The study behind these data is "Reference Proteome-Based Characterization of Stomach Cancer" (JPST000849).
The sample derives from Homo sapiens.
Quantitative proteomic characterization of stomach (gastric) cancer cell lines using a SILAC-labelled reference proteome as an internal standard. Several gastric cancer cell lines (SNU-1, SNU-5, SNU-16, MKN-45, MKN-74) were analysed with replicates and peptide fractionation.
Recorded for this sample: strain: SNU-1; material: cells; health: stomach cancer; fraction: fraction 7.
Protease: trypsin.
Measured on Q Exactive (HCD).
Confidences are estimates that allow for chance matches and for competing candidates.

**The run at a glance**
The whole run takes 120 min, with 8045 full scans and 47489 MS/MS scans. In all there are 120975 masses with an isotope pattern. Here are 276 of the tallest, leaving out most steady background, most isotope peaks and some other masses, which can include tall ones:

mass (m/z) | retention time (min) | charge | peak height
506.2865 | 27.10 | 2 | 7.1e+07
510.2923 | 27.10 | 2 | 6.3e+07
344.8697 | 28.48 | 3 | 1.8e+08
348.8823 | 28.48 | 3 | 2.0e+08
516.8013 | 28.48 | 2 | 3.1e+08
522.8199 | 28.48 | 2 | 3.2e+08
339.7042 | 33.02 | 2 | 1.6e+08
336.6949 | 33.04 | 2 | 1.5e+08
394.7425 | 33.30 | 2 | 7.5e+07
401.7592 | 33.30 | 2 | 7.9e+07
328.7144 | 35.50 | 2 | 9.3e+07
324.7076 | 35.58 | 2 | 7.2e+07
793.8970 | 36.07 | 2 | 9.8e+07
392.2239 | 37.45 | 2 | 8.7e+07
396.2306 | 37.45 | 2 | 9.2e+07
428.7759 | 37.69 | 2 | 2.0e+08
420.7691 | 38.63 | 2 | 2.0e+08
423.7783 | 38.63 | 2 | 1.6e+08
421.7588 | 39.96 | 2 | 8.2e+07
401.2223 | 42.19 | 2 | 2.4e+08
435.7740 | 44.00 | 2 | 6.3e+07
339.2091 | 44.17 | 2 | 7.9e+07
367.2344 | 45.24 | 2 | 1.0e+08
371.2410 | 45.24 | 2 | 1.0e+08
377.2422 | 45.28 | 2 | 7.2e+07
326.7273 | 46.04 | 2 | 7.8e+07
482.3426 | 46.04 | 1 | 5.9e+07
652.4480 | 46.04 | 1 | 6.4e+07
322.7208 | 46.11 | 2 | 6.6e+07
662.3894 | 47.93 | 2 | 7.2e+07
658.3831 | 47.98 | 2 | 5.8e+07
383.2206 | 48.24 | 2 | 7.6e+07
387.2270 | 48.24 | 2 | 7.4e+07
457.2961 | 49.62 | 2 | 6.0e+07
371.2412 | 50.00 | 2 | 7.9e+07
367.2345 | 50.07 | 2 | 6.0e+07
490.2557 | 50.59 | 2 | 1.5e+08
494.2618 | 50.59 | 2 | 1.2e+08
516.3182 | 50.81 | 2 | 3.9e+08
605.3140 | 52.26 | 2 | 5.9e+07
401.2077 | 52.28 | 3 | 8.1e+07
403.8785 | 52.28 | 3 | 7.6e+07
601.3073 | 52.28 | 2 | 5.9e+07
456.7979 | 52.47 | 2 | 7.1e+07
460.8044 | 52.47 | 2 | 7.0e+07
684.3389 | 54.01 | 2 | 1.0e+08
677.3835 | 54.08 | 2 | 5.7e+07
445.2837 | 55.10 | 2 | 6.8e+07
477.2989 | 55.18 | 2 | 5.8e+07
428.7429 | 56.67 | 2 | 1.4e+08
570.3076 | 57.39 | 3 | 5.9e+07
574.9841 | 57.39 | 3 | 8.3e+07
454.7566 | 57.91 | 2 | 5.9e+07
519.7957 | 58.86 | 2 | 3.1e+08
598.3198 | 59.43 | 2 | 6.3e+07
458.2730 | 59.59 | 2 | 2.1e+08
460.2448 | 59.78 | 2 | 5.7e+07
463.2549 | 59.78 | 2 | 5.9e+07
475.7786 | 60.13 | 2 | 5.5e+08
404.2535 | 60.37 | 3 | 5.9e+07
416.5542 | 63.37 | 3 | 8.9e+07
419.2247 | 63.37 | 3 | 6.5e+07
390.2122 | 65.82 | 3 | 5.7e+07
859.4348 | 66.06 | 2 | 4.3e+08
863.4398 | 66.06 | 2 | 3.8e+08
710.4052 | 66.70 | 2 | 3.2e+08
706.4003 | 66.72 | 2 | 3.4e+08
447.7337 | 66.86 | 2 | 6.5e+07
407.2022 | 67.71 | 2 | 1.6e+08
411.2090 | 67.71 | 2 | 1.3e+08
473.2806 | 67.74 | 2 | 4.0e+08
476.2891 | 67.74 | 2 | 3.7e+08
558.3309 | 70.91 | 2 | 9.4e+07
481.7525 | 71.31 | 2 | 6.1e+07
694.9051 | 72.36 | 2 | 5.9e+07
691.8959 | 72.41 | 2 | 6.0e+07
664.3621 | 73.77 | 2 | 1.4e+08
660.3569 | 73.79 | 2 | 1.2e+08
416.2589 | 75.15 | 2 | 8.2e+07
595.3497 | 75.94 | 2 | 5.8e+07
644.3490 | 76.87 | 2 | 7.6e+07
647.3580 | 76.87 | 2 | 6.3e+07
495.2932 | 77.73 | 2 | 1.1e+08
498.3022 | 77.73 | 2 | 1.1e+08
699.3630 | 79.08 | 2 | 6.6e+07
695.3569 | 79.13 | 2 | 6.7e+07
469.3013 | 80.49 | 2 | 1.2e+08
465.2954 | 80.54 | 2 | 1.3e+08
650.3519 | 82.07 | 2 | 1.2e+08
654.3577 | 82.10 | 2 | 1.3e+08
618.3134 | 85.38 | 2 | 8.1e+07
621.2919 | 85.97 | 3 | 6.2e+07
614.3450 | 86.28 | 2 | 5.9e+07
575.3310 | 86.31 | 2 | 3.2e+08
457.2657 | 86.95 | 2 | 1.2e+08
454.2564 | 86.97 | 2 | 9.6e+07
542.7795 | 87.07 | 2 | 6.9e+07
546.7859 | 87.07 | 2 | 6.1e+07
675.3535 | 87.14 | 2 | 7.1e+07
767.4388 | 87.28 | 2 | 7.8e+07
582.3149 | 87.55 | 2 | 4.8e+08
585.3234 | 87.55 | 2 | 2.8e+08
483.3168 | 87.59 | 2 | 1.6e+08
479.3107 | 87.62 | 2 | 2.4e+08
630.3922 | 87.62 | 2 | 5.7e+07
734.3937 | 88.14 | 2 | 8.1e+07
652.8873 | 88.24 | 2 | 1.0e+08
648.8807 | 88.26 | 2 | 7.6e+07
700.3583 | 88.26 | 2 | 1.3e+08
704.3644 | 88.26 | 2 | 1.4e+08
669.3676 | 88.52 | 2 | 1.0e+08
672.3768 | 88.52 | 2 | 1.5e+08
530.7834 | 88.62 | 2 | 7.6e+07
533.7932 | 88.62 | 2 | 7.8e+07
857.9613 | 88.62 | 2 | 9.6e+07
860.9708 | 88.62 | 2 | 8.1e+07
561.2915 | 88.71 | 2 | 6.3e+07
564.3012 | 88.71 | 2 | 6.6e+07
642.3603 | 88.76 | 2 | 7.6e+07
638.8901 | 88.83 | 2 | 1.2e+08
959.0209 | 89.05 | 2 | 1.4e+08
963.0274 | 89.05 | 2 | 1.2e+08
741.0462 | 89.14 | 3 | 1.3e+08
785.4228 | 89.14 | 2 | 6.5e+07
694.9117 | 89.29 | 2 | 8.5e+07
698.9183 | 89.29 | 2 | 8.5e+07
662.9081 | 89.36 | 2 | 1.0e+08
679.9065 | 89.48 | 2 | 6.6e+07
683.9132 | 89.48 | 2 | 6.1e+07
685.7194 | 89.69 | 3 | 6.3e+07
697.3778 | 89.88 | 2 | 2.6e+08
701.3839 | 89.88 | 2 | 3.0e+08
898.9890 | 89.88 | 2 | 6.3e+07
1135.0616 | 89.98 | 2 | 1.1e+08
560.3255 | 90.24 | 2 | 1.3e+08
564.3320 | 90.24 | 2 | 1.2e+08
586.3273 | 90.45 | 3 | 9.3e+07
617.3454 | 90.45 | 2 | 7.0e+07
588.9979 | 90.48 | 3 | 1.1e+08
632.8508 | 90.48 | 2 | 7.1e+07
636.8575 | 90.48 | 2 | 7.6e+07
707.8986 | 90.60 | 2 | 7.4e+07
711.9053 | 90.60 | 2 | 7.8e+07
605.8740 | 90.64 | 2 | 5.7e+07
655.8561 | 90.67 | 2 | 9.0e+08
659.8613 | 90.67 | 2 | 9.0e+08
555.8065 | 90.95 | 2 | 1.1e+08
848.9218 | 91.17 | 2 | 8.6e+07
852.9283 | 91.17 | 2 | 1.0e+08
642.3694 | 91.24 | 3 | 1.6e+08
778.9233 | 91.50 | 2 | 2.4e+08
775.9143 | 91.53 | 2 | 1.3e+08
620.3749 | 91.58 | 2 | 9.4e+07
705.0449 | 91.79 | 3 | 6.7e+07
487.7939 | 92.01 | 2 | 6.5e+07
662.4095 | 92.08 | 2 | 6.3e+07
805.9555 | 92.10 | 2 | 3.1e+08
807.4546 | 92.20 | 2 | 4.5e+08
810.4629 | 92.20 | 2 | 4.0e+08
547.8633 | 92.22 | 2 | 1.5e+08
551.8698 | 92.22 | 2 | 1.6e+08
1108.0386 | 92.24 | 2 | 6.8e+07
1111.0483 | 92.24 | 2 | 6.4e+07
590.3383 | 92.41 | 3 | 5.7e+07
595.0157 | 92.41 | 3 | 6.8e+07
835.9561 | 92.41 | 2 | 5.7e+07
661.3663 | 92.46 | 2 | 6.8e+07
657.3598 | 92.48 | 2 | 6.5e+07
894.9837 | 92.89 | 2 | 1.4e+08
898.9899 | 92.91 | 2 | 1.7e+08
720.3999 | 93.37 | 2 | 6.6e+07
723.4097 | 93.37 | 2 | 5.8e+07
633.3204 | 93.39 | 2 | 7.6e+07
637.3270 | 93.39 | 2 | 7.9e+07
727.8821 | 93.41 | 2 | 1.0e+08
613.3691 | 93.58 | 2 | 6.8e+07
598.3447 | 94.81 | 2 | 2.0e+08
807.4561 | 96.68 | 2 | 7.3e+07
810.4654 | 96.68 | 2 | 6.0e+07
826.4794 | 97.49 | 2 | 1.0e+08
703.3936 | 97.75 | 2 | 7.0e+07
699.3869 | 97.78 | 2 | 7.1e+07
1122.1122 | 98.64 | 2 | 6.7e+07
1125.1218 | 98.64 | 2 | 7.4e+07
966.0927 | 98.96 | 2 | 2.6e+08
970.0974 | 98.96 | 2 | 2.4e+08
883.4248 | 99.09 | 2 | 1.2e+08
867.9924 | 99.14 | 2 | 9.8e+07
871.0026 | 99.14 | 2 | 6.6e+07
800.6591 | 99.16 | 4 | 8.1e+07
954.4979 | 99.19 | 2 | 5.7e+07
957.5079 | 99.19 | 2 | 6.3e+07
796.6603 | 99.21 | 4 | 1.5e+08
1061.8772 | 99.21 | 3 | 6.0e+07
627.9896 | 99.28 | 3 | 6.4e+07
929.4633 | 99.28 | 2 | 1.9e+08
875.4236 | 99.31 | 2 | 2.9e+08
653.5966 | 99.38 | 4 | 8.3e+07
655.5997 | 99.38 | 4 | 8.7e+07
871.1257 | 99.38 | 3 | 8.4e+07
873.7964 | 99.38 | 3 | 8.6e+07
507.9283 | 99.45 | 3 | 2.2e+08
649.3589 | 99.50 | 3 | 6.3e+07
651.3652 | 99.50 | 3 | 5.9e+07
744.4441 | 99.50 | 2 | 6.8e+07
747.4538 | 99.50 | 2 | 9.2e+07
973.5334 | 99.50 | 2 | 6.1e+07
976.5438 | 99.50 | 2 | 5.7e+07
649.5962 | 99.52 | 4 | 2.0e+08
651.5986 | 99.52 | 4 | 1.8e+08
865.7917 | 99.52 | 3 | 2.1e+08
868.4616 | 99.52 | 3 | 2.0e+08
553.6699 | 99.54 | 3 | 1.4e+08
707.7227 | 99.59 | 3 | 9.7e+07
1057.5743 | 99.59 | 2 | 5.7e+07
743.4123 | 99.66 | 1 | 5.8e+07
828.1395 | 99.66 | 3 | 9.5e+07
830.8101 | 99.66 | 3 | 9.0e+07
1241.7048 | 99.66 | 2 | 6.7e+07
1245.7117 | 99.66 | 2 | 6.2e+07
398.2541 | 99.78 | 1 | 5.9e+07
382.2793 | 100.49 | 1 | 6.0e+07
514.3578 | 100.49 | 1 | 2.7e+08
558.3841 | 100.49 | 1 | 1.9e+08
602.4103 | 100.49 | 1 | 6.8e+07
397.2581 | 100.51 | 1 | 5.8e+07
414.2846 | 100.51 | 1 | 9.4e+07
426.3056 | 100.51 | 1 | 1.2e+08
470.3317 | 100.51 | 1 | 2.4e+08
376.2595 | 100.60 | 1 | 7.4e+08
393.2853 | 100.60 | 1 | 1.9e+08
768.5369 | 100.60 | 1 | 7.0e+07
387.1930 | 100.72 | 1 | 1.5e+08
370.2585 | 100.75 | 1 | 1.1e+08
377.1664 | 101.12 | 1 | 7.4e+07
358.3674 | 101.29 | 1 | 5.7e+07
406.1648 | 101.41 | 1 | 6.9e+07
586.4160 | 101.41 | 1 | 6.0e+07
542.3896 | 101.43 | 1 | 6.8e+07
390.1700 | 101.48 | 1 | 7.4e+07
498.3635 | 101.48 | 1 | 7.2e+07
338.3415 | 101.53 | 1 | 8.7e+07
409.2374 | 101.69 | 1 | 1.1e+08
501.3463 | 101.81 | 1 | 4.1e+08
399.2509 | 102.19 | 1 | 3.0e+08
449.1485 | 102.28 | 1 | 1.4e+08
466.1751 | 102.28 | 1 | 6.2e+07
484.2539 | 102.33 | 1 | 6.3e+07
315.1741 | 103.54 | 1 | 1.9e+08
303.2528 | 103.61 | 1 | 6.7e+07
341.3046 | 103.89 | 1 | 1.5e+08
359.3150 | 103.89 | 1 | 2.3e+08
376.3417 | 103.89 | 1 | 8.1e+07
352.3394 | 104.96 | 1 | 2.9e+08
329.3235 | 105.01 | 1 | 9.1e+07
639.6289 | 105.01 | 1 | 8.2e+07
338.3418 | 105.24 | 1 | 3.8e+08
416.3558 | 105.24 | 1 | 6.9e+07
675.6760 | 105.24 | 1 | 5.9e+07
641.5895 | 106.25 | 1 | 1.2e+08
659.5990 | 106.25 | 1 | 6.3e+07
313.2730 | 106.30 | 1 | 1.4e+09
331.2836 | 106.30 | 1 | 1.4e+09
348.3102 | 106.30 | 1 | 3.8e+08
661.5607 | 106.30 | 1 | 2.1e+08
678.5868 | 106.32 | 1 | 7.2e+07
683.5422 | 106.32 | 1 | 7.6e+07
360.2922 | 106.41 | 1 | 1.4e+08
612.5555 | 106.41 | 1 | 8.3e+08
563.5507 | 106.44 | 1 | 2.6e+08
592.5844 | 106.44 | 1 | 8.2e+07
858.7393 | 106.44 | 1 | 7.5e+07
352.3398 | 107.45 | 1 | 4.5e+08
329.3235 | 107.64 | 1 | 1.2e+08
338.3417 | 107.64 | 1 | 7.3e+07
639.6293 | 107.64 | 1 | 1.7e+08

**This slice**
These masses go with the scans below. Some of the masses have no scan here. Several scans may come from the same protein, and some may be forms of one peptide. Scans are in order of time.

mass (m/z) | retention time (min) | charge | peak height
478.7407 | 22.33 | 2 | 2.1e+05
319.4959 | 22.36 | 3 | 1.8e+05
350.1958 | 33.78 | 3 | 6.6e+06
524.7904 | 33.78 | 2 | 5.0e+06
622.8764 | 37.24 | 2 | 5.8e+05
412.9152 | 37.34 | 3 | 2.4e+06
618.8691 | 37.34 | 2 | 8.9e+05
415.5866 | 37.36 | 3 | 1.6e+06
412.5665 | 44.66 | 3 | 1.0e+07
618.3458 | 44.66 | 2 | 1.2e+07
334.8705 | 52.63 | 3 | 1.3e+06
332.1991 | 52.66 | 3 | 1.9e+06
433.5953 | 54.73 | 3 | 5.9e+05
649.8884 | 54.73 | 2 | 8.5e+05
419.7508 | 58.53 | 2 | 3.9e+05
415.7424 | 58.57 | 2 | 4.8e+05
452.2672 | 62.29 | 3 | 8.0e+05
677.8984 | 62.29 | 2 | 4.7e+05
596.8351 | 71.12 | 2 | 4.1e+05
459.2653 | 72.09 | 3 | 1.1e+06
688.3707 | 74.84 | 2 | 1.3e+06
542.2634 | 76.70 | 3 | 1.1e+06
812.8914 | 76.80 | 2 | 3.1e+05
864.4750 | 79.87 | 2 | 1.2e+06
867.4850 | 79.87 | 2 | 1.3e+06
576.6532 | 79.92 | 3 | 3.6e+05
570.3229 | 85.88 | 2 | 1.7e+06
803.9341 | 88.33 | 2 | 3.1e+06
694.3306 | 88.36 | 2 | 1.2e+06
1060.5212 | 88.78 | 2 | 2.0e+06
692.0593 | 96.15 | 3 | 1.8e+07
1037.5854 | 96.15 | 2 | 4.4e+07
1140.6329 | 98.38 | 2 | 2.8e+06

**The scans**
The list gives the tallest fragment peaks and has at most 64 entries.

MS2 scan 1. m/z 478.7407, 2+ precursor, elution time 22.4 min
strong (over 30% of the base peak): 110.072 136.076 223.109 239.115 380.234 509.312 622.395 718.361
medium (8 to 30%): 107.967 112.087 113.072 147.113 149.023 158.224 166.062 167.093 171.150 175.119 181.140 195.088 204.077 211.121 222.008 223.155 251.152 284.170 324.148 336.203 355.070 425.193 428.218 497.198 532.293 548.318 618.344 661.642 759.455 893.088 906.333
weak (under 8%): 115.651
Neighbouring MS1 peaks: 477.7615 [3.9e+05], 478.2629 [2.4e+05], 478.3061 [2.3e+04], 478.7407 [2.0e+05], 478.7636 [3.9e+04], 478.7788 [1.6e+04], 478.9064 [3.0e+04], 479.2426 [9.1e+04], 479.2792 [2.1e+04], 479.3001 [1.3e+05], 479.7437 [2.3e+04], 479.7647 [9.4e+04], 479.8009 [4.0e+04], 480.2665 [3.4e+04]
What it could be:
1. THWFTHK (0.95)
Protein: Ankyrin repeat and MYND domain-containing protein 2 (ANKMY2, Q8IV38)
Fragment ions: [(110.072, "imm H"), (147.113, "y1"), (211.121, "a2"), (239.115, "b2"), (284.170, "y2"), (425.193, "b3"), (428.218, "y6^2+"), (532.293, "y4"), (718.361, "y5")]

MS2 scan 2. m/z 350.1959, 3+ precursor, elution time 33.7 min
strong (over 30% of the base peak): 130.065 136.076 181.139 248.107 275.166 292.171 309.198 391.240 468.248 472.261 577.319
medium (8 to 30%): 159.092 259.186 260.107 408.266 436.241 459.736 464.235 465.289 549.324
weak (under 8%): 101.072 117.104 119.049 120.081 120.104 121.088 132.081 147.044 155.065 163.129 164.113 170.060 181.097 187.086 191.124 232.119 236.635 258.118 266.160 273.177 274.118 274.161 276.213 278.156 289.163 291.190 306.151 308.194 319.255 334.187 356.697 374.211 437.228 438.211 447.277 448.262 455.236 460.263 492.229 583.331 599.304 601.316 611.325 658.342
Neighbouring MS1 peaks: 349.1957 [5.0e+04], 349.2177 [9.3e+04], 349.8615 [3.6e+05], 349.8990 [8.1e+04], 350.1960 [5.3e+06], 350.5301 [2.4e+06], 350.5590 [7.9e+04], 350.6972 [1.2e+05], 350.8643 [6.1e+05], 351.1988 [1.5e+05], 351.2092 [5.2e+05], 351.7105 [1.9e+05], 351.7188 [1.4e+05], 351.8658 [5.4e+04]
What it could be:
1. IR(+6.02)DWYQR(+6.02) (0.99)
Protein: Keratin, type I cytoskeletal 17 (KRT17, Q04695) (or a close relative), a common contaminant
Fragment ions: [(101.072, "imm Q"), (136.076, "imm Y"), (159.092, "imm W"), (163.129, "y1-H2O"), (164.113, "y1-NH3"), (181.139, "y1"), (236.635, "y3^2+"), (259.186, "b2-NH3"), (276.213, "b2"), (278.156, "internal-R(+6.02)D"), (289.163, "b4^2+"), (291.190, "y2-H2O"), (292.171, "y2-NH3"), (309.198, "y2"), (374.211, "b3-NH3"), (391.240, "b3"), (455.236, "y3-NH3"), (459.736, "y6-NH3^2+"), (464.235, "internal-R(+6.02)DW"), (468.248, "y6^2+"), (472.261, "y3"), (549.324, "a4"), (577.319, "b4"), (658.342, "y4")]

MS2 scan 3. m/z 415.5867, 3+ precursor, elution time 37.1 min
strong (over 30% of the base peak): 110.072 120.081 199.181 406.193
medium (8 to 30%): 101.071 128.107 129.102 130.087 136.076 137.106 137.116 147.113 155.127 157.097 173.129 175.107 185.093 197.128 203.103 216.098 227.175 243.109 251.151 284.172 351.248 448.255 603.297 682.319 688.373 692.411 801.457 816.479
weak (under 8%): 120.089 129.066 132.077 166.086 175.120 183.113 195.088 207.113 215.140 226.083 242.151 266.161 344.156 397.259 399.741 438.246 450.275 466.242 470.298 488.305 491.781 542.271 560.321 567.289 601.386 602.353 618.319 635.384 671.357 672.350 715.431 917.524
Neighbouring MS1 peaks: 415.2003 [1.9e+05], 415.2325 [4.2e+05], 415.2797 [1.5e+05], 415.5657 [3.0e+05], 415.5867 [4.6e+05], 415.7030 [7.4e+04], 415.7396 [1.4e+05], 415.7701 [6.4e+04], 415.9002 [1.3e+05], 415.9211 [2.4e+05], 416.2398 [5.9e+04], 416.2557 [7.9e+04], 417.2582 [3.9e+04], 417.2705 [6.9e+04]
What it could be:
1. IITTTNLHPVK(+8.01) (0.99)
Protein: Ankyrin repeat and MYND domain-containing protein 2 (ANKMY2, Q8IV38)
Fragment ions: [(110.072, "imm H"), (137.116, "y1-H2O"), (155.127, "y1"), (199.181, "a2"), (227.175, "b2"), (351.248, "y3"), (399.741, "y7-H2O^2+"), (466.242, "internal-TNLH"), (470.298, "y4-H2O"), (488.305, "y4"), (601.386, "y5"), (715.431, "y6"), (816.479, "y7"), (917.524, "y8")]

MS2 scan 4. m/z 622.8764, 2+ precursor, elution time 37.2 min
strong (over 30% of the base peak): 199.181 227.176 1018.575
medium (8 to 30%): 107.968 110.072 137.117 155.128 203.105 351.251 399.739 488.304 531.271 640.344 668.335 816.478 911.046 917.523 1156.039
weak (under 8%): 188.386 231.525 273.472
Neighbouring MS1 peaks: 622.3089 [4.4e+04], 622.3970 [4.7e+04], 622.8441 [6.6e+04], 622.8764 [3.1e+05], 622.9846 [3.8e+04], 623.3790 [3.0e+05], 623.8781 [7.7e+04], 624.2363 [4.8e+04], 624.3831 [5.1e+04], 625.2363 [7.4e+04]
The same neutral mass as scan 3, at another charge and at about the same time. The peaks in common include that scan's b2, y1, y3, y4, y7 and y8.
What it could be:
1. IITTTNLHPVK(+8.01) (0.99)
Protein: Ankyrin repeat and MYND domain-containing protein 2 (ANKMY2, Q8IV38)
Fragment ions: [(110.072, "imm H"), (137.117, "y1-H2O"), (155.128, "y1"), (199.181, "a2"), (227.176, "b2"), (351.251, "y3"), (399.739, "y7-H2O^2+"), (488.304, "y4"), (816.478, "y7"), (917.523, "y8"), (1018.575, "y9")]

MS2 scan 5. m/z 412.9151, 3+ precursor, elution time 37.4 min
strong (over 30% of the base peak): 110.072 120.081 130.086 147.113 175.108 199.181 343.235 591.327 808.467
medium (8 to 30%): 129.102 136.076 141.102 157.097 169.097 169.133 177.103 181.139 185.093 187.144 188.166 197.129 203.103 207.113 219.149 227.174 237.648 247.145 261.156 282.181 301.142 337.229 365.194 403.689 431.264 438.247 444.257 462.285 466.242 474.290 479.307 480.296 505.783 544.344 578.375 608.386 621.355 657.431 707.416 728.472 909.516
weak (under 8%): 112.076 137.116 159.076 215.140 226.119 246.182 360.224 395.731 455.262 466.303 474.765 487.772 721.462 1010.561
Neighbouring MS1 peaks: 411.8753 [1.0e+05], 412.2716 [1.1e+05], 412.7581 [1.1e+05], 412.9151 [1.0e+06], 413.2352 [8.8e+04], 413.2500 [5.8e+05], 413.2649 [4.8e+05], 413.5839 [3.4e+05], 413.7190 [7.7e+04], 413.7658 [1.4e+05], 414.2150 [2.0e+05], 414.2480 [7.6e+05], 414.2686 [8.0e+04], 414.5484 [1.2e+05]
Relative to scan 4, the neutral mass is about 8.01 Da lighter. Shared peaks include that scan's b2. Shifted by that mass: scan 4's y1 to 147.113, y3 to 343.235, y4 to 480.296, y7 to 808.467, y8 to 909.516.
What it could be:
1. IITTTNLHPVK (0.99)
Protein: Ankyrin repeat and MYND domain-containing protein 2 (ANKMY2, Q8IV38)
Fragment ions: [(110.072, "imm H"), (129.102, "y1-H2O"), (130.086, "y1-NH3"), (147.113, "y1"), (199.181, "a2"), (227.174, "b2"), (246.182, "y2"), (343.235, "y3"), (365.194, "internal-NLH"), (395.731, "y7-H2O^2+"), (455.262, "y8^2+"), (462.285, "y4-H2O"), (466.242, "internal-TNLH"), (480.296, "y4"), (487.772, "b9-NH3^2+"), (505.783, "y9^2+"), (707.416, "y6"), (808.467, "y7"), (909.516, "y8"), (1010.561, "y9")]

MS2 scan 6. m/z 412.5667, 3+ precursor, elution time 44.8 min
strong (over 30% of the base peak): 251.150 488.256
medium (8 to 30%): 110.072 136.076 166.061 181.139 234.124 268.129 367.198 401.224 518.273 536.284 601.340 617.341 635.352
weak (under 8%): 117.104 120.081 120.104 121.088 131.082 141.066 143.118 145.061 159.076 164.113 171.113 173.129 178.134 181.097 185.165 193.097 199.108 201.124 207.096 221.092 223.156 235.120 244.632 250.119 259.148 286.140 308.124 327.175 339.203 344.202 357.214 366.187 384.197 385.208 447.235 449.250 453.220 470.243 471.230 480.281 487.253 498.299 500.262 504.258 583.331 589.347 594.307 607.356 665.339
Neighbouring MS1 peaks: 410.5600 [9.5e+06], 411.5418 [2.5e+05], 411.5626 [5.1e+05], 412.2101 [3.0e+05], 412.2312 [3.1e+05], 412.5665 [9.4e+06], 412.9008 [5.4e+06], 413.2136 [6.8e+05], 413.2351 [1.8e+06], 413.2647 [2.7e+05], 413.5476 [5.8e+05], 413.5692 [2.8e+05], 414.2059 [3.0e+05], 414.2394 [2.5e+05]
What it could be:
1. IHPTSVISGYR(+6.02) (0.99)
Protein: T-complex protein 1 subunit alpha (TCP1, P17987)
Fragment ions: [(110.072, "imm H"), (136.076, "imm Y"), (145.061, "internal-SG"), (164.113, "y1-NH3"), (171.113, "internal-PT-CO"), (173.129, "internal-IS-CO"), (181.097, "internal-PT-H2O"), (181.139, "y1"), (193.097, "internal-GY-CO"), (199.108, "internal-PT"), (201.124, "internal-IS"), (221.092, "internal-GY"), (223.156, "a2"), (235.120, "internal-HP"), (244.632, "y4^2+"), (251.150, "b2"), (268.129, "internal-PTS-H2O"), (286.140, "internal-PTS"), (308.124, "internal-SGY"), (327.175, "y2-NH3"), (344.202, "y2"), (357.214, "internal-VISG"), (384.197, "y3-NH3"), (385.208, "internal-PTSV"), (401.224, "y3"), (449.250, "b4"), (470.243, "y4-H2O"), (471.230, "y4-NH3"), (488.256, "y4"), (518.273, "b5-H2O"), (536.284, "b5"), (583.331, "y5-H2O"), (601.340, "y5"), (607.356, "a6"), (617.341, "b6-H2O"), (635.352, "b6")]

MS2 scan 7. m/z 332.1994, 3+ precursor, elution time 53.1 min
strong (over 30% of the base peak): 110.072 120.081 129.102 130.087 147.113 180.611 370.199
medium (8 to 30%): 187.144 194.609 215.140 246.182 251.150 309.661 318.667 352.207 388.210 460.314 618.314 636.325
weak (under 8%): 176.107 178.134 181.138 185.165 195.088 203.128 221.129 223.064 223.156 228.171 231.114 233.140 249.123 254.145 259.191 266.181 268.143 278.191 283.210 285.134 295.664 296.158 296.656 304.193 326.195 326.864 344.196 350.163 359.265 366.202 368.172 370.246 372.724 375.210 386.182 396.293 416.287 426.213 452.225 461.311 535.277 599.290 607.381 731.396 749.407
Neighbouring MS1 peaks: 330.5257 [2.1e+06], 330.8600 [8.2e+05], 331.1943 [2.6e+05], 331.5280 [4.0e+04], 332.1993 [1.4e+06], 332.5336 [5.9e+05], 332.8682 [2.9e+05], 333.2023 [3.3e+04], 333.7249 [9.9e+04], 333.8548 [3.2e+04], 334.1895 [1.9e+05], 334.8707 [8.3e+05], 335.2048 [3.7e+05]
What it could be:
1. HLHFTLVK (0.99)
Protein: Glycogen phosphorylase, brain form (PYGB, P11216) (or a close relative)
Fragment ions: [(110.072, "imm H"), (120.081, "imm F"), (129.102, "y1-H2O"), (130.087, "y1-NH3"), (147.113, "y1"), (187.144, "internal-TL-CO"), (194.609, "b3^2+"), (215.140, "internal-TL"), (221.129, "internal-FT-CO"), (223.156, "a2"), (228.171, "y2-H2O"), (231.114, "internal-FT-H2O"), (233.140, "b2-H2O"), (246.182, "y2"), (249.123, "internal-FT"), (251.150, "b2"), (268.143, "b4^2+"), (285.134, "internal-HF"), (304.193, "y5^2+"), (309.661, "b5-H2O^2+"), (318.667, "b5^2+"), (326.195, "parent-H2O^3+"), (359.265, "y3"), (366.202, "b6-H2O^2+"), (368.172, "internal-HFT-H2O"), (370.199, "b3-H2O"), (372.724, "y6^2+"), (375.210, "b6^2+"), (386.182, "internal-HFT"), (388.210, "b3"), (460.314, "y4"), (535.277, "b4"), (607.381, "y5"), (618.314, "b5-H2O"), (636.325, "b5"), (731.396, "b6-H2O"), (749.407, "b6")]

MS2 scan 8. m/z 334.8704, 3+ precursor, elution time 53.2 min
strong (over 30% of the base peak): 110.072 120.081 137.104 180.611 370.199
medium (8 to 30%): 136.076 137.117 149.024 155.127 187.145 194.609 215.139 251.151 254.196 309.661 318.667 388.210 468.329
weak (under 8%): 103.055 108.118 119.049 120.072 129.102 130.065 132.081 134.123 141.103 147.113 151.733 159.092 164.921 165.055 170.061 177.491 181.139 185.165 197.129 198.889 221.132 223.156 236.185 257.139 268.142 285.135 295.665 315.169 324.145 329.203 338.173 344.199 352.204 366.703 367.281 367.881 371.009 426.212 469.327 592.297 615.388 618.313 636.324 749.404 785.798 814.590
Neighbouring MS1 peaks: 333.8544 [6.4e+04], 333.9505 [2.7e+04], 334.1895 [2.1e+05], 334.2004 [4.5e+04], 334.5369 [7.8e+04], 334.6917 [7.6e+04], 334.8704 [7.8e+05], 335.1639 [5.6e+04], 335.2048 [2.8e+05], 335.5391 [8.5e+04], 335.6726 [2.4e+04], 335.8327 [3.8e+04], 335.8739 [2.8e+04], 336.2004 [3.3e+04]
Relative to scan 7, the neutral mass is about 8.01 Da heavier. Recurring here: scan 7's b2, b3, b3^2+, b4^2+, b5, b5^2+ and b6. Shifted by that mass: scan 7's y1 to 155.127, y2 to 254.196, y3 to 367.281, y4 to 468.329, y5 to 615.388.
What it could be:
1. HLHFTLVK(+8.01) (0.99)
Protein: Glycogen phosphorylase, brain form (PYGB, P11216) (or a close relative)
Fragment ions: [(110.072, "imm H"), (120.081, "imm F"), (137.117, "y1-H2O"), (155.127, "y1"), (187.145, "internal-TL-CO"), (194.609, "b3^2+"), (197.129, "internal-TL-H2O"), (215.139, "internal-TL"), (223.156, "a2"), (236.185, "y2-H2O"), (251.151, "b2"), (254.196, "y2"), (257.139, "internal-HF-CO"), (268.142, "b4^2+"), (285.135, "internal-HF"), (309.661, "b5-H2O^2+"), (318.667, "b5^2+"), (367.281, "y3"), (370.199, "b3-H2O"), (388.210, "b3"), (468.329, "y4"), (615.388, "y5"), (618.313, "b5-H2O"), (636.324, "b5"), (749.404, "b6")]

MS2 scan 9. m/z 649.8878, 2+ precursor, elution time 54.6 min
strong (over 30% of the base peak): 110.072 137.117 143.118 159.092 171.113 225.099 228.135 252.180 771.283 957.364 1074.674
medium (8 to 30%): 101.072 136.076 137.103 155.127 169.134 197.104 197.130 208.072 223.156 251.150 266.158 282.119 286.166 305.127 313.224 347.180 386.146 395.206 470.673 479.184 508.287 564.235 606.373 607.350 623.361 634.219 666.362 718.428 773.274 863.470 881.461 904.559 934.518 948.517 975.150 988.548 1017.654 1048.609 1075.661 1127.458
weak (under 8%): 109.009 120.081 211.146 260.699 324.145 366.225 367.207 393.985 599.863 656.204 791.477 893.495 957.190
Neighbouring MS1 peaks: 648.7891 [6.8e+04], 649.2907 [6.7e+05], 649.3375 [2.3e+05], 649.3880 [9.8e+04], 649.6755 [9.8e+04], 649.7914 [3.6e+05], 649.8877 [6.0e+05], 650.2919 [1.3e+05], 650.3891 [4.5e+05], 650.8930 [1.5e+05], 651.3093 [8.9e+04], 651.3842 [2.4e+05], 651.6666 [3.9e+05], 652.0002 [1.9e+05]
What it could be:
1. SHGLLVQQALPK(+8.01) (0.99)
Protein: Cytosolic 5'-nucleotidase 3A (NT5C3A, Q9H0P0)
Fragment ions: [(101.072, "imm Q"), (110.072, "imm H"), (137.117, "y1-H2O"), (155.127, "y1"), (197.104, "a2"), (225.099, "b2"), (252.180, "y2"), (282.119, "b3"), (367.207, "a4"), (395.206, "b4"), (508.287, "b5"), (606.373, "y11^2+"), (607.350, "b6"), (791.477, "y7"), (863.470, "b8"), (904.559, "y8"), (934.518, "b9"), (1017.654, "y9"), (1074.674, "y10")]

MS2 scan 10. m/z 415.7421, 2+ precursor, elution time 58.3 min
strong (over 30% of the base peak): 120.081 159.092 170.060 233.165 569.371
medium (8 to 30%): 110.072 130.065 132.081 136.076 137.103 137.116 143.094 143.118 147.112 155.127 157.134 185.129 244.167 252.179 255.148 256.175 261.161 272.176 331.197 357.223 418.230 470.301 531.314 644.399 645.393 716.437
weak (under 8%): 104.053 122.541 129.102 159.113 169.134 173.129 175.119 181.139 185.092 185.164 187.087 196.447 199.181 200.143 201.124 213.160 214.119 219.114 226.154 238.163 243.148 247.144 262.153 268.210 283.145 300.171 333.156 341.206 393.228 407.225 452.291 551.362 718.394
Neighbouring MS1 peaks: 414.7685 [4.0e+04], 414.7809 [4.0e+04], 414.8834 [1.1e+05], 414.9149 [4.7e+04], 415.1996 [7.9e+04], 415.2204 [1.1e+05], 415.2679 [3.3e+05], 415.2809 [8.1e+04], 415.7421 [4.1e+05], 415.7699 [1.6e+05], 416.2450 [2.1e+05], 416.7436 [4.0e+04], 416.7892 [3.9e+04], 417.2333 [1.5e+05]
What it could be:
1. WLLSSPK (0.99)
Protein: Integrator complex assembly factor BRAT1 (BRAT1, Q6PJG6)
Fragment ions: [(129.102, "y1-H2O"), (147.112, "y1"), (159.092, "imm W"), (226.154, "y2-H2O"), (244.167, "y2"), (272.176, "a2"), (300.171, "b2"), (331.197, "y3"), (407.225, "parent-NH3^2+"), (418.230, "y4"), (531.314, "y5"), (644.399, "y6")]

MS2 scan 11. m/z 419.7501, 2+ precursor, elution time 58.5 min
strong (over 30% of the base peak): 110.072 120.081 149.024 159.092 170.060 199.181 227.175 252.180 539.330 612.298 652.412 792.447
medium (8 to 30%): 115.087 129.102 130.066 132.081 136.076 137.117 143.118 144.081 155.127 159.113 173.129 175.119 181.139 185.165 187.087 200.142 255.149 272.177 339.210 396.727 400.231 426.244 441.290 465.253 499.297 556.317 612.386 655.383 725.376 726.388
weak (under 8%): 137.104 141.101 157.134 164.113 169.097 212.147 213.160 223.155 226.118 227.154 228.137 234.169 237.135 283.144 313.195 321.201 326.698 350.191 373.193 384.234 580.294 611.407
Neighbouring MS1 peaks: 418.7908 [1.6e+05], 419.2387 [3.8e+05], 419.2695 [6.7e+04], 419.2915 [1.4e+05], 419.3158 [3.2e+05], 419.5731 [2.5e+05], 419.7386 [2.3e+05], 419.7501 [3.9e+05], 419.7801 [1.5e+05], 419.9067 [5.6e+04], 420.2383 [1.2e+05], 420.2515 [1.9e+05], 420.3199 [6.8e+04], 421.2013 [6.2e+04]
Compared with scan 10, the neutral mass is about 8.02 Da heavier. Moved by the same mass: that scan's y1 to 155.127, y2 to 252.180, y3 to 339.210, y4 to 426.244, y5 to 539.330.
What it could be:
1. WLLSSPK(+8.01) (0.99)
Protein: Integrator complex assembly factor BRAT1 (BRAT1, Q6PJG6)
Fragment ions: [(137.117, "y1-H2O"), (155.127, "y1"), (159.092, "imm W"), (234.169, "y2-H2O"), (252.180, "y2"), (272.177, "a2"), (321.201, "y3-H2O"), (339.210, "y3"), (426.244, "y4"), (539.330, "y5"), (652.412, "y6")]

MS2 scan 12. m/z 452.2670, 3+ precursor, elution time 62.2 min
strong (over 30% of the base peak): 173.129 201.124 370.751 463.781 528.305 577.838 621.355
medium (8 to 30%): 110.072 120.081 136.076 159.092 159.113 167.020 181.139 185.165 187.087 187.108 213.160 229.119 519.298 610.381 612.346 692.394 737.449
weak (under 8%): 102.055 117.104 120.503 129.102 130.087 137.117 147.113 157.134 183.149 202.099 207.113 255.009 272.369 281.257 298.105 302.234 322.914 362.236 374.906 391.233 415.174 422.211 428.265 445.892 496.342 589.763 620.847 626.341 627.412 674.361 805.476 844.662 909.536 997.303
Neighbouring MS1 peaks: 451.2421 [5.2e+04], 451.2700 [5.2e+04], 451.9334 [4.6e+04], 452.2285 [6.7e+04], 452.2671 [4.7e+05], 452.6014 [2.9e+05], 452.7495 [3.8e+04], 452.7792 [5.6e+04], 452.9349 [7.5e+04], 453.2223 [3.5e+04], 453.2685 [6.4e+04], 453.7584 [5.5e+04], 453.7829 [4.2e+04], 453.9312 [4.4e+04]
What it could be:
1. LSVEADINGLR(+6.02)R(+6.02) (0.99)
Protein: Keratin, type I cytoskeletal 17 (KRT17, Q04695) (or a close relative), a common contaminant
Fragment ions: [(102.055, "imm E"), (159.113, "internal-SV-CO"), (173.129, "a2"), (181.139, "y1"), (187.108, "internal-SV"), (201.124, "b2"), (229.119, "internal-VE"), (362.236, "y6-NH3^2+"), (370.751, "y6^2+"), (428.265, "y7^2+"), (463.781, "y8^2+"), (496.342, "y4-NH3"), (519.298, "y9-H2O^2+"), (528.305, "y9^2+"), (577.838, "y10^2+"), (610.381, "y5-NH3"), (612.346, "y11-H2O^2+"), (621.355, "y11^2+"), (627.412, "y5"), (909.536, "y8-NH3")]

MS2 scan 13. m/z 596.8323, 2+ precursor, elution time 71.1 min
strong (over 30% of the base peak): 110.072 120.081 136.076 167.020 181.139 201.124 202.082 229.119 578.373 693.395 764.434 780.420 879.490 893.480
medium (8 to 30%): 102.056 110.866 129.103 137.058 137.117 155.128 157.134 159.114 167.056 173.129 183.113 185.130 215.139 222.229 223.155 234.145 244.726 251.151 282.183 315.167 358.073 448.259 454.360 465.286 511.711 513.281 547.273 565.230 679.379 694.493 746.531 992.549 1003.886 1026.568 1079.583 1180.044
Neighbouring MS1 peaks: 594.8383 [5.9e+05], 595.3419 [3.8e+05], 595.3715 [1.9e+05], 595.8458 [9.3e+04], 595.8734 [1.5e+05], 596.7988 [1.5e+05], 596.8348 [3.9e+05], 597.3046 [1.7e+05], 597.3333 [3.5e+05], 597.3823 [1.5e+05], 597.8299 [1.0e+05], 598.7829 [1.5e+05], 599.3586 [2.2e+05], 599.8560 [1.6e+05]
Relative to scan 12, the neutral mass is about 162.13 Da lighter. Recurring here: scan 12's b2 and y1. Shifted by that mass: that scan's y5 to 465.286 (y4 here).
What it could be:
1. LSVEADINGLR(+6.02) (0.90)
Protein: Keratin, type I cytoskeletal 17 (KRT17, Q04695) (or a close relative), a common contaminant
Fragment ions: [(102.056, "imm E"), (173.129, "a2"), (181.139, "y1"), (183.113, "b2-H2O"), (201.124, "b2"), (282.183, "b3-H2O"), (448.259, "y4-NH3"), (465.286, "y4"), (578.373, "y5"), (693.395, "y6"), (764.434, "y7"), (893.480, "y8"), (992.549, "y9"), (1079.583, "y10")]

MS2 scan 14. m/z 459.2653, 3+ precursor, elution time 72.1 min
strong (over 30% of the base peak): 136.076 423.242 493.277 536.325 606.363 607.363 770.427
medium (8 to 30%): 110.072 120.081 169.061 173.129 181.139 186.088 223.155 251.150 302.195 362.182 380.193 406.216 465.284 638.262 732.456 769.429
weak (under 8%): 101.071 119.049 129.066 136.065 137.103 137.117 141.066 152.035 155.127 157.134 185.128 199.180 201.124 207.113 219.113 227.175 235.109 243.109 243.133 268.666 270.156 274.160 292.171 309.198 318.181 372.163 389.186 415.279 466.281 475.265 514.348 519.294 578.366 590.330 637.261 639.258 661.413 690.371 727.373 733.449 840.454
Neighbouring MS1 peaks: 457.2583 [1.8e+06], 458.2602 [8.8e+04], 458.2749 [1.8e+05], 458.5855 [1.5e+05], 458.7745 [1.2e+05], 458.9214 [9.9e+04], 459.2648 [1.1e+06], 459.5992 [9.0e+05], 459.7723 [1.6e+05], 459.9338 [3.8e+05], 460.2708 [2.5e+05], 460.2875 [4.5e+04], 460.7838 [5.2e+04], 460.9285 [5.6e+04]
What it could be:
1. HLEIIYAINQR(+6.02) (0.99)
Protein: Glycogen phosphorylase, brain form (PYGB, P11216)
Fragment ions: [(101.071, "imm Q"), (110.072, "imm H"), (136.076, "imm Y"), (157.134, "internal-AI-CO"), (181.139, "y1"), (185.128, "internal-AI"), (199.180, "internal-II-CO"), (207.113, "internal-YA-CO"), (223.155, "a2"), (227.175, "internal-II"), (235.109, "internal-YA"), (243.109, "internal-NQ"), (243.133, "internal-LE"), (251.150, "b2"), (268.666, "y4^2+"), (292.171, "y2-NH3"), (309.198, "y2"), (362.182, "b3-H2O"), (380.193, "b3"), (406.216, "y3-NH3"), (423.242, "y3"), (465.284, "a4"), (475.265, "b4-H2O"), (493.277, "b4"), (519.294, "y4-NH3"), (536.325, "y4"), (578.366, "a5"), (590.330, "y5-NH3"), (606.363, "b5"), (607.363, "y5"), (769.429, "b6"), (770.427, "y6")]

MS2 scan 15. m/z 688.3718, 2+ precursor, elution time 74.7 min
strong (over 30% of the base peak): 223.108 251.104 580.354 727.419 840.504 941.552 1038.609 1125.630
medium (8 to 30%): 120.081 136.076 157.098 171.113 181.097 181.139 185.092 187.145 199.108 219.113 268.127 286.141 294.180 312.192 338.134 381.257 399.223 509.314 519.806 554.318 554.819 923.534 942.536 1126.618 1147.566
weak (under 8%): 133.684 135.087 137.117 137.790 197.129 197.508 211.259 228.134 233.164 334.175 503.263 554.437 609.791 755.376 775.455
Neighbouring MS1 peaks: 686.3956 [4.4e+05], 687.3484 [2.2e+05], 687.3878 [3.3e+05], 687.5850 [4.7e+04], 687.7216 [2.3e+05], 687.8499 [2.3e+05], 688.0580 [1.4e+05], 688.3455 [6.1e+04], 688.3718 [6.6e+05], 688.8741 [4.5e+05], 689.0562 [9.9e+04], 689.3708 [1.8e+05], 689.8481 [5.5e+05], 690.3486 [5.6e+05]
What it could be:
1. SYSPTLFAQTVR(+6.02) (0.99)
Protein: Ubiquitin conjugation factor E4 A (UBE4A, Q14139)
Fragment ions: [(120.081, "imm F"), (136.076, "imm Y"), (157.098, "internal-SP-CO"), (171.113, "internal-PT-CO"), (181.097, "internal-PT-H2O"), (181.139, "y1"), (185.092, "internal-SP"), (199.108, "internal-PT"), (219.113, "internal-FA"), (223.108, "a2"), (251.104, "b2"), (268.127, "internal-SPT-H2O"), (286.141, "internal-SPT"), (294.180, "internal-PTL-H2O"), (312.192, "internal-PTL"), (338.134, "b3"), (381.257, "y3"), (399.223, "internal-SPTL"), (509.314, "y4"), (519.806, "y9^2+"), (554.318, "y10-H2O^2+"), (580.354, "y5"), (727.419, "y6"), (840.504, "y7"), (923.534, "y8-H2O"), (941.552, "y8"), (1038.609, "y9"), (1125.630, "y10")]

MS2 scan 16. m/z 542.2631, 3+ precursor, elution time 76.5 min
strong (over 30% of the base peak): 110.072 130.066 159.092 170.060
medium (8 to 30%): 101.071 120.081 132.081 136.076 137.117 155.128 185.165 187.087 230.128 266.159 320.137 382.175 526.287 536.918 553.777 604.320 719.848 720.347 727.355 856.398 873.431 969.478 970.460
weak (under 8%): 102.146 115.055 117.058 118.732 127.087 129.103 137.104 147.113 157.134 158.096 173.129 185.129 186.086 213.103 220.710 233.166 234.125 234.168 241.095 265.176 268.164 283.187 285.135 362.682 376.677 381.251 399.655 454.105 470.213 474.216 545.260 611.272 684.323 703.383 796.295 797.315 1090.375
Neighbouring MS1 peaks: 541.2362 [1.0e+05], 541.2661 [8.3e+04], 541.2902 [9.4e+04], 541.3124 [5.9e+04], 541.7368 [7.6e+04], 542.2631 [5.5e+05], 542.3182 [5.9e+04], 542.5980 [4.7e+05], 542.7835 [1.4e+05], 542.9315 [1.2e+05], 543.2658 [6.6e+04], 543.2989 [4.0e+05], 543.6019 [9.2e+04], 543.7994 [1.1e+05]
What it could be:
1. WANFHLENSGWQK(+8.01) (0.99)
Protein: Plastin-3 (PLS3, P13797)
Fragment ions: [(101.071, "imm Q"), (110.072, "imm H"), (120.081, "imm F"), (137.117, "y1-H2O"), (155.128, "y1"), (159.092, "imm W"), (230.128, "a2"), (265.176, "y2-H2O"), (266.159, "y2-NH3"), (283.187, "y2"), (320.137, "b5-NH3^2+"), (376.677, "b6-NH3^2+"), (470.213, "internal-ANFH"), (526.287, "y4"), (545.260, "y9-NH3^2+"), (553.777, "y9^2+"), (684.323, "y11^2+"), (719.848, "y12^2+"), (720.347, "y12^2+ iso1"), (727.355, "y6"), (856.398, "y7"), (969.478, "y8")]

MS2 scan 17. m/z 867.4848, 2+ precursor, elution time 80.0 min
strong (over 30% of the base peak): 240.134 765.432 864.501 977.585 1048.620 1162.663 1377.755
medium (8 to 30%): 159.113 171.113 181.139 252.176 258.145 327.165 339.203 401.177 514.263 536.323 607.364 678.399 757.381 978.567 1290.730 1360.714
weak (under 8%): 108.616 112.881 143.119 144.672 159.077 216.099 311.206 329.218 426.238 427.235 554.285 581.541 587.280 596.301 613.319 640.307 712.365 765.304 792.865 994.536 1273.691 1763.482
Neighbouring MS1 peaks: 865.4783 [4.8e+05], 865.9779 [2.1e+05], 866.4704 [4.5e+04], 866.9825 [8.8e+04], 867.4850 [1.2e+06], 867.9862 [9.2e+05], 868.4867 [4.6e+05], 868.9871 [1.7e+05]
What it could be:
1. VASVSQNAIVSAAGNIAR(+6.02) (0.99)
Protein: Nuclear pore complex protein Nup155 (NUP155, O75694)
Fragment ions: [(143.119, "a2"), (159.077, "internal-AS"), (171.113, "b2"), (181.139, "y1"), (216.099, "internal-SQ"), (240.134, "b3-H2O"), (252.176, "y2"), (258.145, "b3"), (339.203, "b4-H2O"), (401.177, "internal-SQNA"), (426.238, "b5-H2O"), (536.323, "y5"), (607.364, "y6"), (678.399, "y7"), (757.381, "b8"), (765.432, "y8"), (864.501, "y9"), (977.585, "y10"), (1048.620, "y11"), (1162.663, "y12"), (1273.691, "y13-NH3"), (1290.730, "y13"), (1377.755, "y14")]

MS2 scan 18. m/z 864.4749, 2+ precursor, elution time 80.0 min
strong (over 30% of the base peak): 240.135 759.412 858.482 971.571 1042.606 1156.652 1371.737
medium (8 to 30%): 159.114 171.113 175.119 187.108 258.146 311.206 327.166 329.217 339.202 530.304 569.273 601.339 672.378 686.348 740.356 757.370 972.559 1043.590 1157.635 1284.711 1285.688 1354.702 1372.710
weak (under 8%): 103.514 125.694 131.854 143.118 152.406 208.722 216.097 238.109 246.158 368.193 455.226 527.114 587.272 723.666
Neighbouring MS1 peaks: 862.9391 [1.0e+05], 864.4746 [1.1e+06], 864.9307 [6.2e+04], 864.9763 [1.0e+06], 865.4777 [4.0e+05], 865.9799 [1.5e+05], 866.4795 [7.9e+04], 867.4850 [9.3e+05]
Relative to scan 17, this peptide measures about 6.02 Da lighter. Recurring here: scan 17's b2 and b3. Shifted by that mass: scan 17's y1 to 175.119, y2 to 246.158, y5 to 530.304, y6 to 601.339, y7 to 672.378.
What it could be:
1. VASVSQNAIVSAAGNIAR (0.99)
Protein: Nuclear pore complex protein Nup155 (NUP155, O75694)
Fragment ions: [(143.118, "a2"), (159.114, "internal-SV-CO"), (171.113, "b2"), (175.119, "y1"), (187.108, "internal-SV"), (216.097, "internal-SQ"), (240.135, "b3-H2O"), (246.158, "y2"), (258.146, "b3"), (339.202, "b4-H2O"), (530.304, "y5"), (601.339, "y6"), (672.378, "y7"), (686.348, "b7"), (740.356, "b8-NH3"), (759.412, "y8"), (858.482, "y9"), (971.571, "y10"), (1042.606, "y11"), (1156.652, "y12"), (1284.711, "y13"), (1354.702, "y14-NH3"), (1371.737, "y14")]

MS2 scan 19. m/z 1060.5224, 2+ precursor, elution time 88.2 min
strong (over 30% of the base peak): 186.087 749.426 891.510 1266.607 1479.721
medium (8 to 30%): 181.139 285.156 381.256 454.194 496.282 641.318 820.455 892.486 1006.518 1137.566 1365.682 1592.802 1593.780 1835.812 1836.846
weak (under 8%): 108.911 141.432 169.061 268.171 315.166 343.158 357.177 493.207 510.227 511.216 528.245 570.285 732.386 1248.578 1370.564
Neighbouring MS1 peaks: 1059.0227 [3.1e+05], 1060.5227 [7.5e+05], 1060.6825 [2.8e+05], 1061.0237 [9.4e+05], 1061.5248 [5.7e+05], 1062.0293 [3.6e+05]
What it could be:
1. GQVGGEINVEMDAAPGVDLSR(+6.02) (0.99)
Protein: Keratin, type I cytoskeletal 17 (KRT17, Q04695) (or a close relative), a common contaminant
Fragment ions: [(169.061, "b2-NH3"), (181.139, "y1"), (186.087, "b2"), (268.171, "y2"), (285.156, "b3"), (357.177, "internal-EIN"), (381.256, "y3"), (496.282, "y4"), (510.227, "b6-H2O"), (511.216, "b6-NH3"), (528.245, "b6"), (641.318, "b7"), (749.426, "y7"), (820.455, "y8"), (1006.518, "y10"), (1137.566, "y11"), (1266.607, "y12"), (1365.682, "y13"), (1479.721, "y14"), (1592.802, "y15")]

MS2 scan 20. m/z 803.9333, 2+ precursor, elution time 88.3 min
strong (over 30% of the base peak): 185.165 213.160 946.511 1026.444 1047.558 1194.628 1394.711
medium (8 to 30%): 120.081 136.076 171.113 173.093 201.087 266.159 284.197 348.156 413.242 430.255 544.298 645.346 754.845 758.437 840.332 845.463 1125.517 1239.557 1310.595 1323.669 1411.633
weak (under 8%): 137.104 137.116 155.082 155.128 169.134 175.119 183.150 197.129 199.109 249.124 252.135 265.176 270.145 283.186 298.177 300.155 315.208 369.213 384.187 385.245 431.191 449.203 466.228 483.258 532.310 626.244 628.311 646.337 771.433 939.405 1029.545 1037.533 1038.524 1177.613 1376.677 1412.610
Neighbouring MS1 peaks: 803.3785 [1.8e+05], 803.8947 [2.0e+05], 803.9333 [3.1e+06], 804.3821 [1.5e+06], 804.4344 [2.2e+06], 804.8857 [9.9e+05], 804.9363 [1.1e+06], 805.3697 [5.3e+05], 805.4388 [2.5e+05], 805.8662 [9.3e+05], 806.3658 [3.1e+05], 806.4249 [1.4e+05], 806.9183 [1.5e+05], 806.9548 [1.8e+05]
What it could be:
1. LVAEFTTSLTNFQK(+8.01) (0.99)
Protein: Syntaxin-7 (STX7, O15400)
Fragment ions: [(120.081, "imm F"), (137.116, "y1-H2O"), (155.128, "y1"), (171.113, "internal-VA"), (173.093, "internal-AE-CO"), (185.165, "a2"), (201.087, "internal-AE"), (213.160, "b2"), (249.124, "internal-FT"), (265.176, "y2-H2O"), (266.159, "y2-NH3"), (283.186, "y2"), (284.197, "b3"), (300.155, "internal-VAE"), (348.156, "internal-AEF"), (385.245, "a4"), (413.242, "b4"), (430.255, "y3"), (449.203, "internal-AEFT"), (544.298, "y4"), (645.346, "y5"), (758.437, "y6"), (845.463, "y7"), (946.511, "y8"), (1029.545, "y9-H2O"), (1047.558, "y9"), (1177.613, "b11"), (1194.628, "y10"), (1323.669, "y11"), (1394.711, "y12")]

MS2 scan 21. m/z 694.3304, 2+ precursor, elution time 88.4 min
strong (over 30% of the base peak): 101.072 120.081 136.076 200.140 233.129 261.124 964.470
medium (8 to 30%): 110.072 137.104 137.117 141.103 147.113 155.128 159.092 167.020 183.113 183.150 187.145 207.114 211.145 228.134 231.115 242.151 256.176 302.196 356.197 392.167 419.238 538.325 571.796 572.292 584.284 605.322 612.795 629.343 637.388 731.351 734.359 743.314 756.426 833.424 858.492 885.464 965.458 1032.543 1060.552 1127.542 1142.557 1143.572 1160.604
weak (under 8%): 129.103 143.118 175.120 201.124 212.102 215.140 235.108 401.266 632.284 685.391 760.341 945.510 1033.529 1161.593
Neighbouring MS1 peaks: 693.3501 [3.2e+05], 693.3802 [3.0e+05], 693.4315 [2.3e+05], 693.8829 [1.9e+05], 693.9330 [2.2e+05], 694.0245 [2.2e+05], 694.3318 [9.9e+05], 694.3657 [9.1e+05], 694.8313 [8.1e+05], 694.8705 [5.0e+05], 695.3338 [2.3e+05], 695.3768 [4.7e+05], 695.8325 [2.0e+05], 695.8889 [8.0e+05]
What it could be:
1. YPYMVEWYTK(+8.01) (0.99)
Protein: Cytosolic 5'-nucleotidase 3A (NT5C3A, Q9H0P0)
Fragment ions: [(136.076, "imm Y"), (137.117, "y1-H2O"), (155.128, "y1"), (159.092, "imm W"), (233.129, "a2"), (256.176, "y2"), (261.124, "b2"), (392.167, "internal-PYM"), (419.238, "y3"), (605.322, "y4"), (612.795, "y9^2+"), (734.359, "y5"), (833.424, "y6"), (964.470, "y7"), (1127.542, "y8")]

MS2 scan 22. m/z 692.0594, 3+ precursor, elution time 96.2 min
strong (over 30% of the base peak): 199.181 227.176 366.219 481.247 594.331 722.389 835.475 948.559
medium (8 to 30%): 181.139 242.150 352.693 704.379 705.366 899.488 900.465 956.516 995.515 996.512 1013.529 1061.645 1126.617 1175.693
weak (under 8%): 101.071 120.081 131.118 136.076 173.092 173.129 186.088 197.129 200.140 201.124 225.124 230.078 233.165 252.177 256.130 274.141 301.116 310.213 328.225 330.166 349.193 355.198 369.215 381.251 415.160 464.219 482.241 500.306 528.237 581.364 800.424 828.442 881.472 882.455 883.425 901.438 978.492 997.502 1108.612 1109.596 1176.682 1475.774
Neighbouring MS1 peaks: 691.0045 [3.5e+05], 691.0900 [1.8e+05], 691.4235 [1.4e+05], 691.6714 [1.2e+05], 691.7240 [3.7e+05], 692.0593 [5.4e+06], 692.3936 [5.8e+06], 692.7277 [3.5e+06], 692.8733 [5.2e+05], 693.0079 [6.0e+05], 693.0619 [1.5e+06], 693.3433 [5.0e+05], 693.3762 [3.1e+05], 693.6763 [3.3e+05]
What it could be:
1. ILTATVDNANILLQIDNAR(+6.02) (0.99)
Protein: Keratin, type I cytoskeletal 17 (KRT17, Q04695) (or a close relative), a common contaminant
Fragment ions: [(101.071, "imm Q"), (173.092, "internal-TA"), (173.129, "internal-TV-CO"), (181.139, "y1"), (186.088, "internal-NA"), (199.181, "a2"), (201.124, "internal-TV"), (227.176, "b2"), (230.078, "internal-DN"), (242.150, "internal-LQ"), (252.177, "y2"), (256.130, "internal-TAT-H2O"), (274.141, "internal-TAT"), (301.116, "internal-DNA"), (310.213, "b3-H2O"), (328.225, "b3"), (349.193, "y3-NH3"), (352.693, "y6-H2O^2+"), (366.219, "y3"), (381.251, "b4-H2O"), (415.160, "internal-DNAN"), (464.219, "y4-NH3"), (481.247, "y4"), (500.306, "b5"), (581.364, "b6-H2O"), (594.331, "y5"), (704.379, "y6-H2O"), (705.366, "y6-NH3"), (722.389, "y6"), (828.442, "b8"), (835.475, "y7"), (881.472, "b9-H2O"), (882.455, "b9-NH3"), (899.488, "b9"), (948.559, "y8"), (995.515, "b10-H2O"), (996.512, "b10-H2O iso1"), (1013.529, "b10"), (1061.645, "y9"), (1108.612, "b11-H2O"), (1109.596, "b11-NH3"), (1126.617, "b11"), (1175.693, "y10")]

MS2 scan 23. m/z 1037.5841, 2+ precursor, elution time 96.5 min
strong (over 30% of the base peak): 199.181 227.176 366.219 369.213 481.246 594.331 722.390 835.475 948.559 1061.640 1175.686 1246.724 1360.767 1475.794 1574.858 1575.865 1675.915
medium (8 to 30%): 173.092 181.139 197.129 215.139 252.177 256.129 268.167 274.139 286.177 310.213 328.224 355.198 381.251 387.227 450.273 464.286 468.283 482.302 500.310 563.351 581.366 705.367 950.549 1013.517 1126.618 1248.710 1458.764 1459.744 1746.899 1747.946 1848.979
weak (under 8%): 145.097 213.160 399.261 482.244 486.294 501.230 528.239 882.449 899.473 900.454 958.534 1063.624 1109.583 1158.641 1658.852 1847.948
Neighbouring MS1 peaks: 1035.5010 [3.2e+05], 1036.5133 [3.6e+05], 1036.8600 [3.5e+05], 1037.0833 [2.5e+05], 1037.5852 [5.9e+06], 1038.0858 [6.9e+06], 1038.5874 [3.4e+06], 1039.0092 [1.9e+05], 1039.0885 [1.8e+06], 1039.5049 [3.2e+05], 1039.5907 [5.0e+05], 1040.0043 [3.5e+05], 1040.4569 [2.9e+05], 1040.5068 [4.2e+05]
The same neutral mass as scan 22, in a different charge state and at about the same time. The peaks in common include that scan's y3, y4, y5, y6, y7, y8, y9 and y10.
What it could be:
1. ILTATVDNANILLQIDNAR(+6.02) (0.99)
Protein: Keratin, type I cytoskeletal 17 (KRT17, Q04695) (or a close relative), a common contaminant
Fragment ions: [(145.097, "internal-TA-CO"), (173.092, "internal-TA"), (181.139, "y1"), (197.129, "internal-LT-H2O"), (199.181, "a2"), (215.139, "internal-LT"), (227.176, "b2"), (252.177, "y2"), (256.129, "internal-TAT-H2O"), (268.167, "internal-LTA-H2O"), (274.139, "internal-TAT"), (286.177, "internal-LTA"), (310.213, "b3-H2O"), (328.224, "b3"), (366.219, "y3"), (381.251, "b4-H2O"), (387.227, "internal-LTAT"), (399.261, "b4"), (481.246, "y4"), (482.302, "b5-H2O"), (500.310, "b5"), (581.366, "b6-H2O"), (594.331, "y5"), (705.367, "y6-NH3"), (722.390, "y6"), (835.475, "y7"), (948.559, "y8"), (1061.640, "y9"), (1109.583, "b11-NH3"), (1126.618, "b11"), (1175.686, "y10"), (1246.724, "y11"), (1360.767, "y12"), (1458.764, "y13-NH3"), (1475.794, "y13"), (1574.858, "y14"), (1575.865, "y14 iso1"), (1675.915, "y15")]

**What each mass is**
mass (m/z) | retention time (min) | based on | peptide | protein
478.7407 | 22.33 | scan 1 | THWFTHK | ANKMY2
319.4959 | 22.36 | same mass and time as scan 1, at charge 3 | THWFTHK | ANKMY2
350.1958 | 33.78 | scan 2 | IR(+6.02)DWYQR(+6.02) | KRT17 (or a close relative), a contaminant
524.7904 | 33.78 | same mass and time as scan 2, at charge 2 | IR(+6.02)DWYQR(+6.02) | KRT17 (or a close relative), a contaminant
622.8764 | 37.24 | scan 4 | IITTTNLHPVK(+8.01) | ANKMY2
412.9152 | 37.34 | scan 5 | IITTTNLHPVK | ANKMY2
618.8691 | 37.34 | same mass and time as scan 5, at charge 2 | IITTTNLHPVK | ANKMY2
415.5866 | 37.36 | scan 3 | IITTTNLHPVK(+8.01) | ANKMY2
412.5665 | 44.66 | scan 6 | IHPTSVISGYR(+6.02) | TCP1
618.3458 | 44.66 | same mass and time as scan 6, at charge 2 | IHPTSVISGYR(+6.02) | TCP1
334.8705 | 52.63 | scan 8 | HLHFTLVK(+8.01) | PYGB (or a close relative)
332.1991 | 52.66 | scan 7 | HLHFTLVK | PYGB (or a close relative)
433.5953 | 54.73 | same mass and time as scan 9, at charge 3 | SHGLLVQQALPK(+8.01) | NT5C3A
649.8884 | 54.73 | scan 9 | SHGLLVQQALPK(+8.01) | NT5C3A
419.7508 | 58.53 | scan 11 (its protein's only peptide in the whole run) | WLLSSPK(+8.01) | BRAT1 (rests on one peptide)
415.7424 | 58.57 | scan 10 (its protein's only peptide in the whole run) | WLLSSPK | BRAT1 (rests on one peptide)
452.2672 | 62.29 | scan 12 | LSVEADINGLR(+6.02)R(+6.02) | KRT17 (or a close relative), a contaminant
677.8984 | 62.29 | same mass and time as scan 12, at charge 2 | LSVEADINGLR(+6.02)R(+6.02) | KRT17 (or a close relative), a contaminant
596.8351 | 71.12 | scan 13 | LSVEADINGLR(+6.02) | KRT17 (or a close relative), a contaminant
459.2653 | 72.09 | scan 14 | HLEIIYAINQR(+6.02) | PYGB
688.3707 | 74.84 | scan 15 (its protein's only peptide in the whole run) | SYSPTLFAQTVR(+6.02) | UBE4A (rests on one peptide)
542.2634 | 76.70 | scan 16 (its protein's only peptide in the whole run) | WANFHLENSGWQK(+8.01) | PLS3 (rests on one peptide)
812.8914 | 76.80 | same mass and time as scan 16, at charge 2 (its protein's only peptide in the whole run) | WANFHLENSGWQK(+8.01) | PLS3 (rests on one peptide)
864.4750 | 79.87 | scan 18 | VASVSQNAIVSAAGNIAR | NUP155
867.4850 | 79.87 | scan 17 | VASVSQNAIVSAAGNIAR(+6.02) | NUP155
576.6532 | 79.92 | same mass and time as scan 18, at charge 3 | VASVSQNAIVSAAGNIAR | NUP155
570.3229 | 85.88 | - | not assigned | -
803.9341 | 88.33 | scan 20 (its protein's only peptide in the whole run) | LVAEFTTSLTNFQK(+8.01) | STX7 (rests on one peptide)
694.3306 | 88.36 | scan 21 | YPYMVEWYTK(+8.01) | NT5C3A
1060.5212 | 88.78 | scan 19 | GQVGGEINVEMDAAPGVDLSR(+6.02) | KRT17 (or a close relative), a contaminant
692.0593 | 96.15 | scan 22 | ILTATVDNANILLQIDNAR(+6.02) | KRT17 (or a close relative), a contaminant
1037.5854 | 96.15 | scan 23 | ILTATVDNANILLQIDNAR(+6.02) | KRT17 (or a close relative), a contaminant
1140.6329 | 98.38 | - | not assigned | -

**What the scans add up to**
- Scans 1, 3, 4 and 5: 2 peptides of Ankyrin repeat and MYND domain-containing protein 2 (ANKMY2, Q8IV38). These scans cover residues 167-177 and 348-354 of its 441 residues.
- Scans 2, 12, 13, 19, 22 and 23: 5 peptides of Keratin, type I cytoskeletal 17 (KRT17, Q04695), a common contaminant. These scans cover residues 116-122, 145-163, 181-192 and 231-251 of its 432 residues. 1 of the peptides could also come from a close relative.
- Scans 7, 8 and 14: 2 peptides of Glycogen phosphorylase, brain form (PYGB, P11216). These scans cover residues 35-42 and 400-410 of its 843 residues. 1 of the peptides could also come from a close relative.
- Scans 9 and 21: 2 peptides of Cytosolic 5'-nucleotidase 3A (NT5C3A, Q9H0P0). These scans cover residues 146-167 of its 336 residues.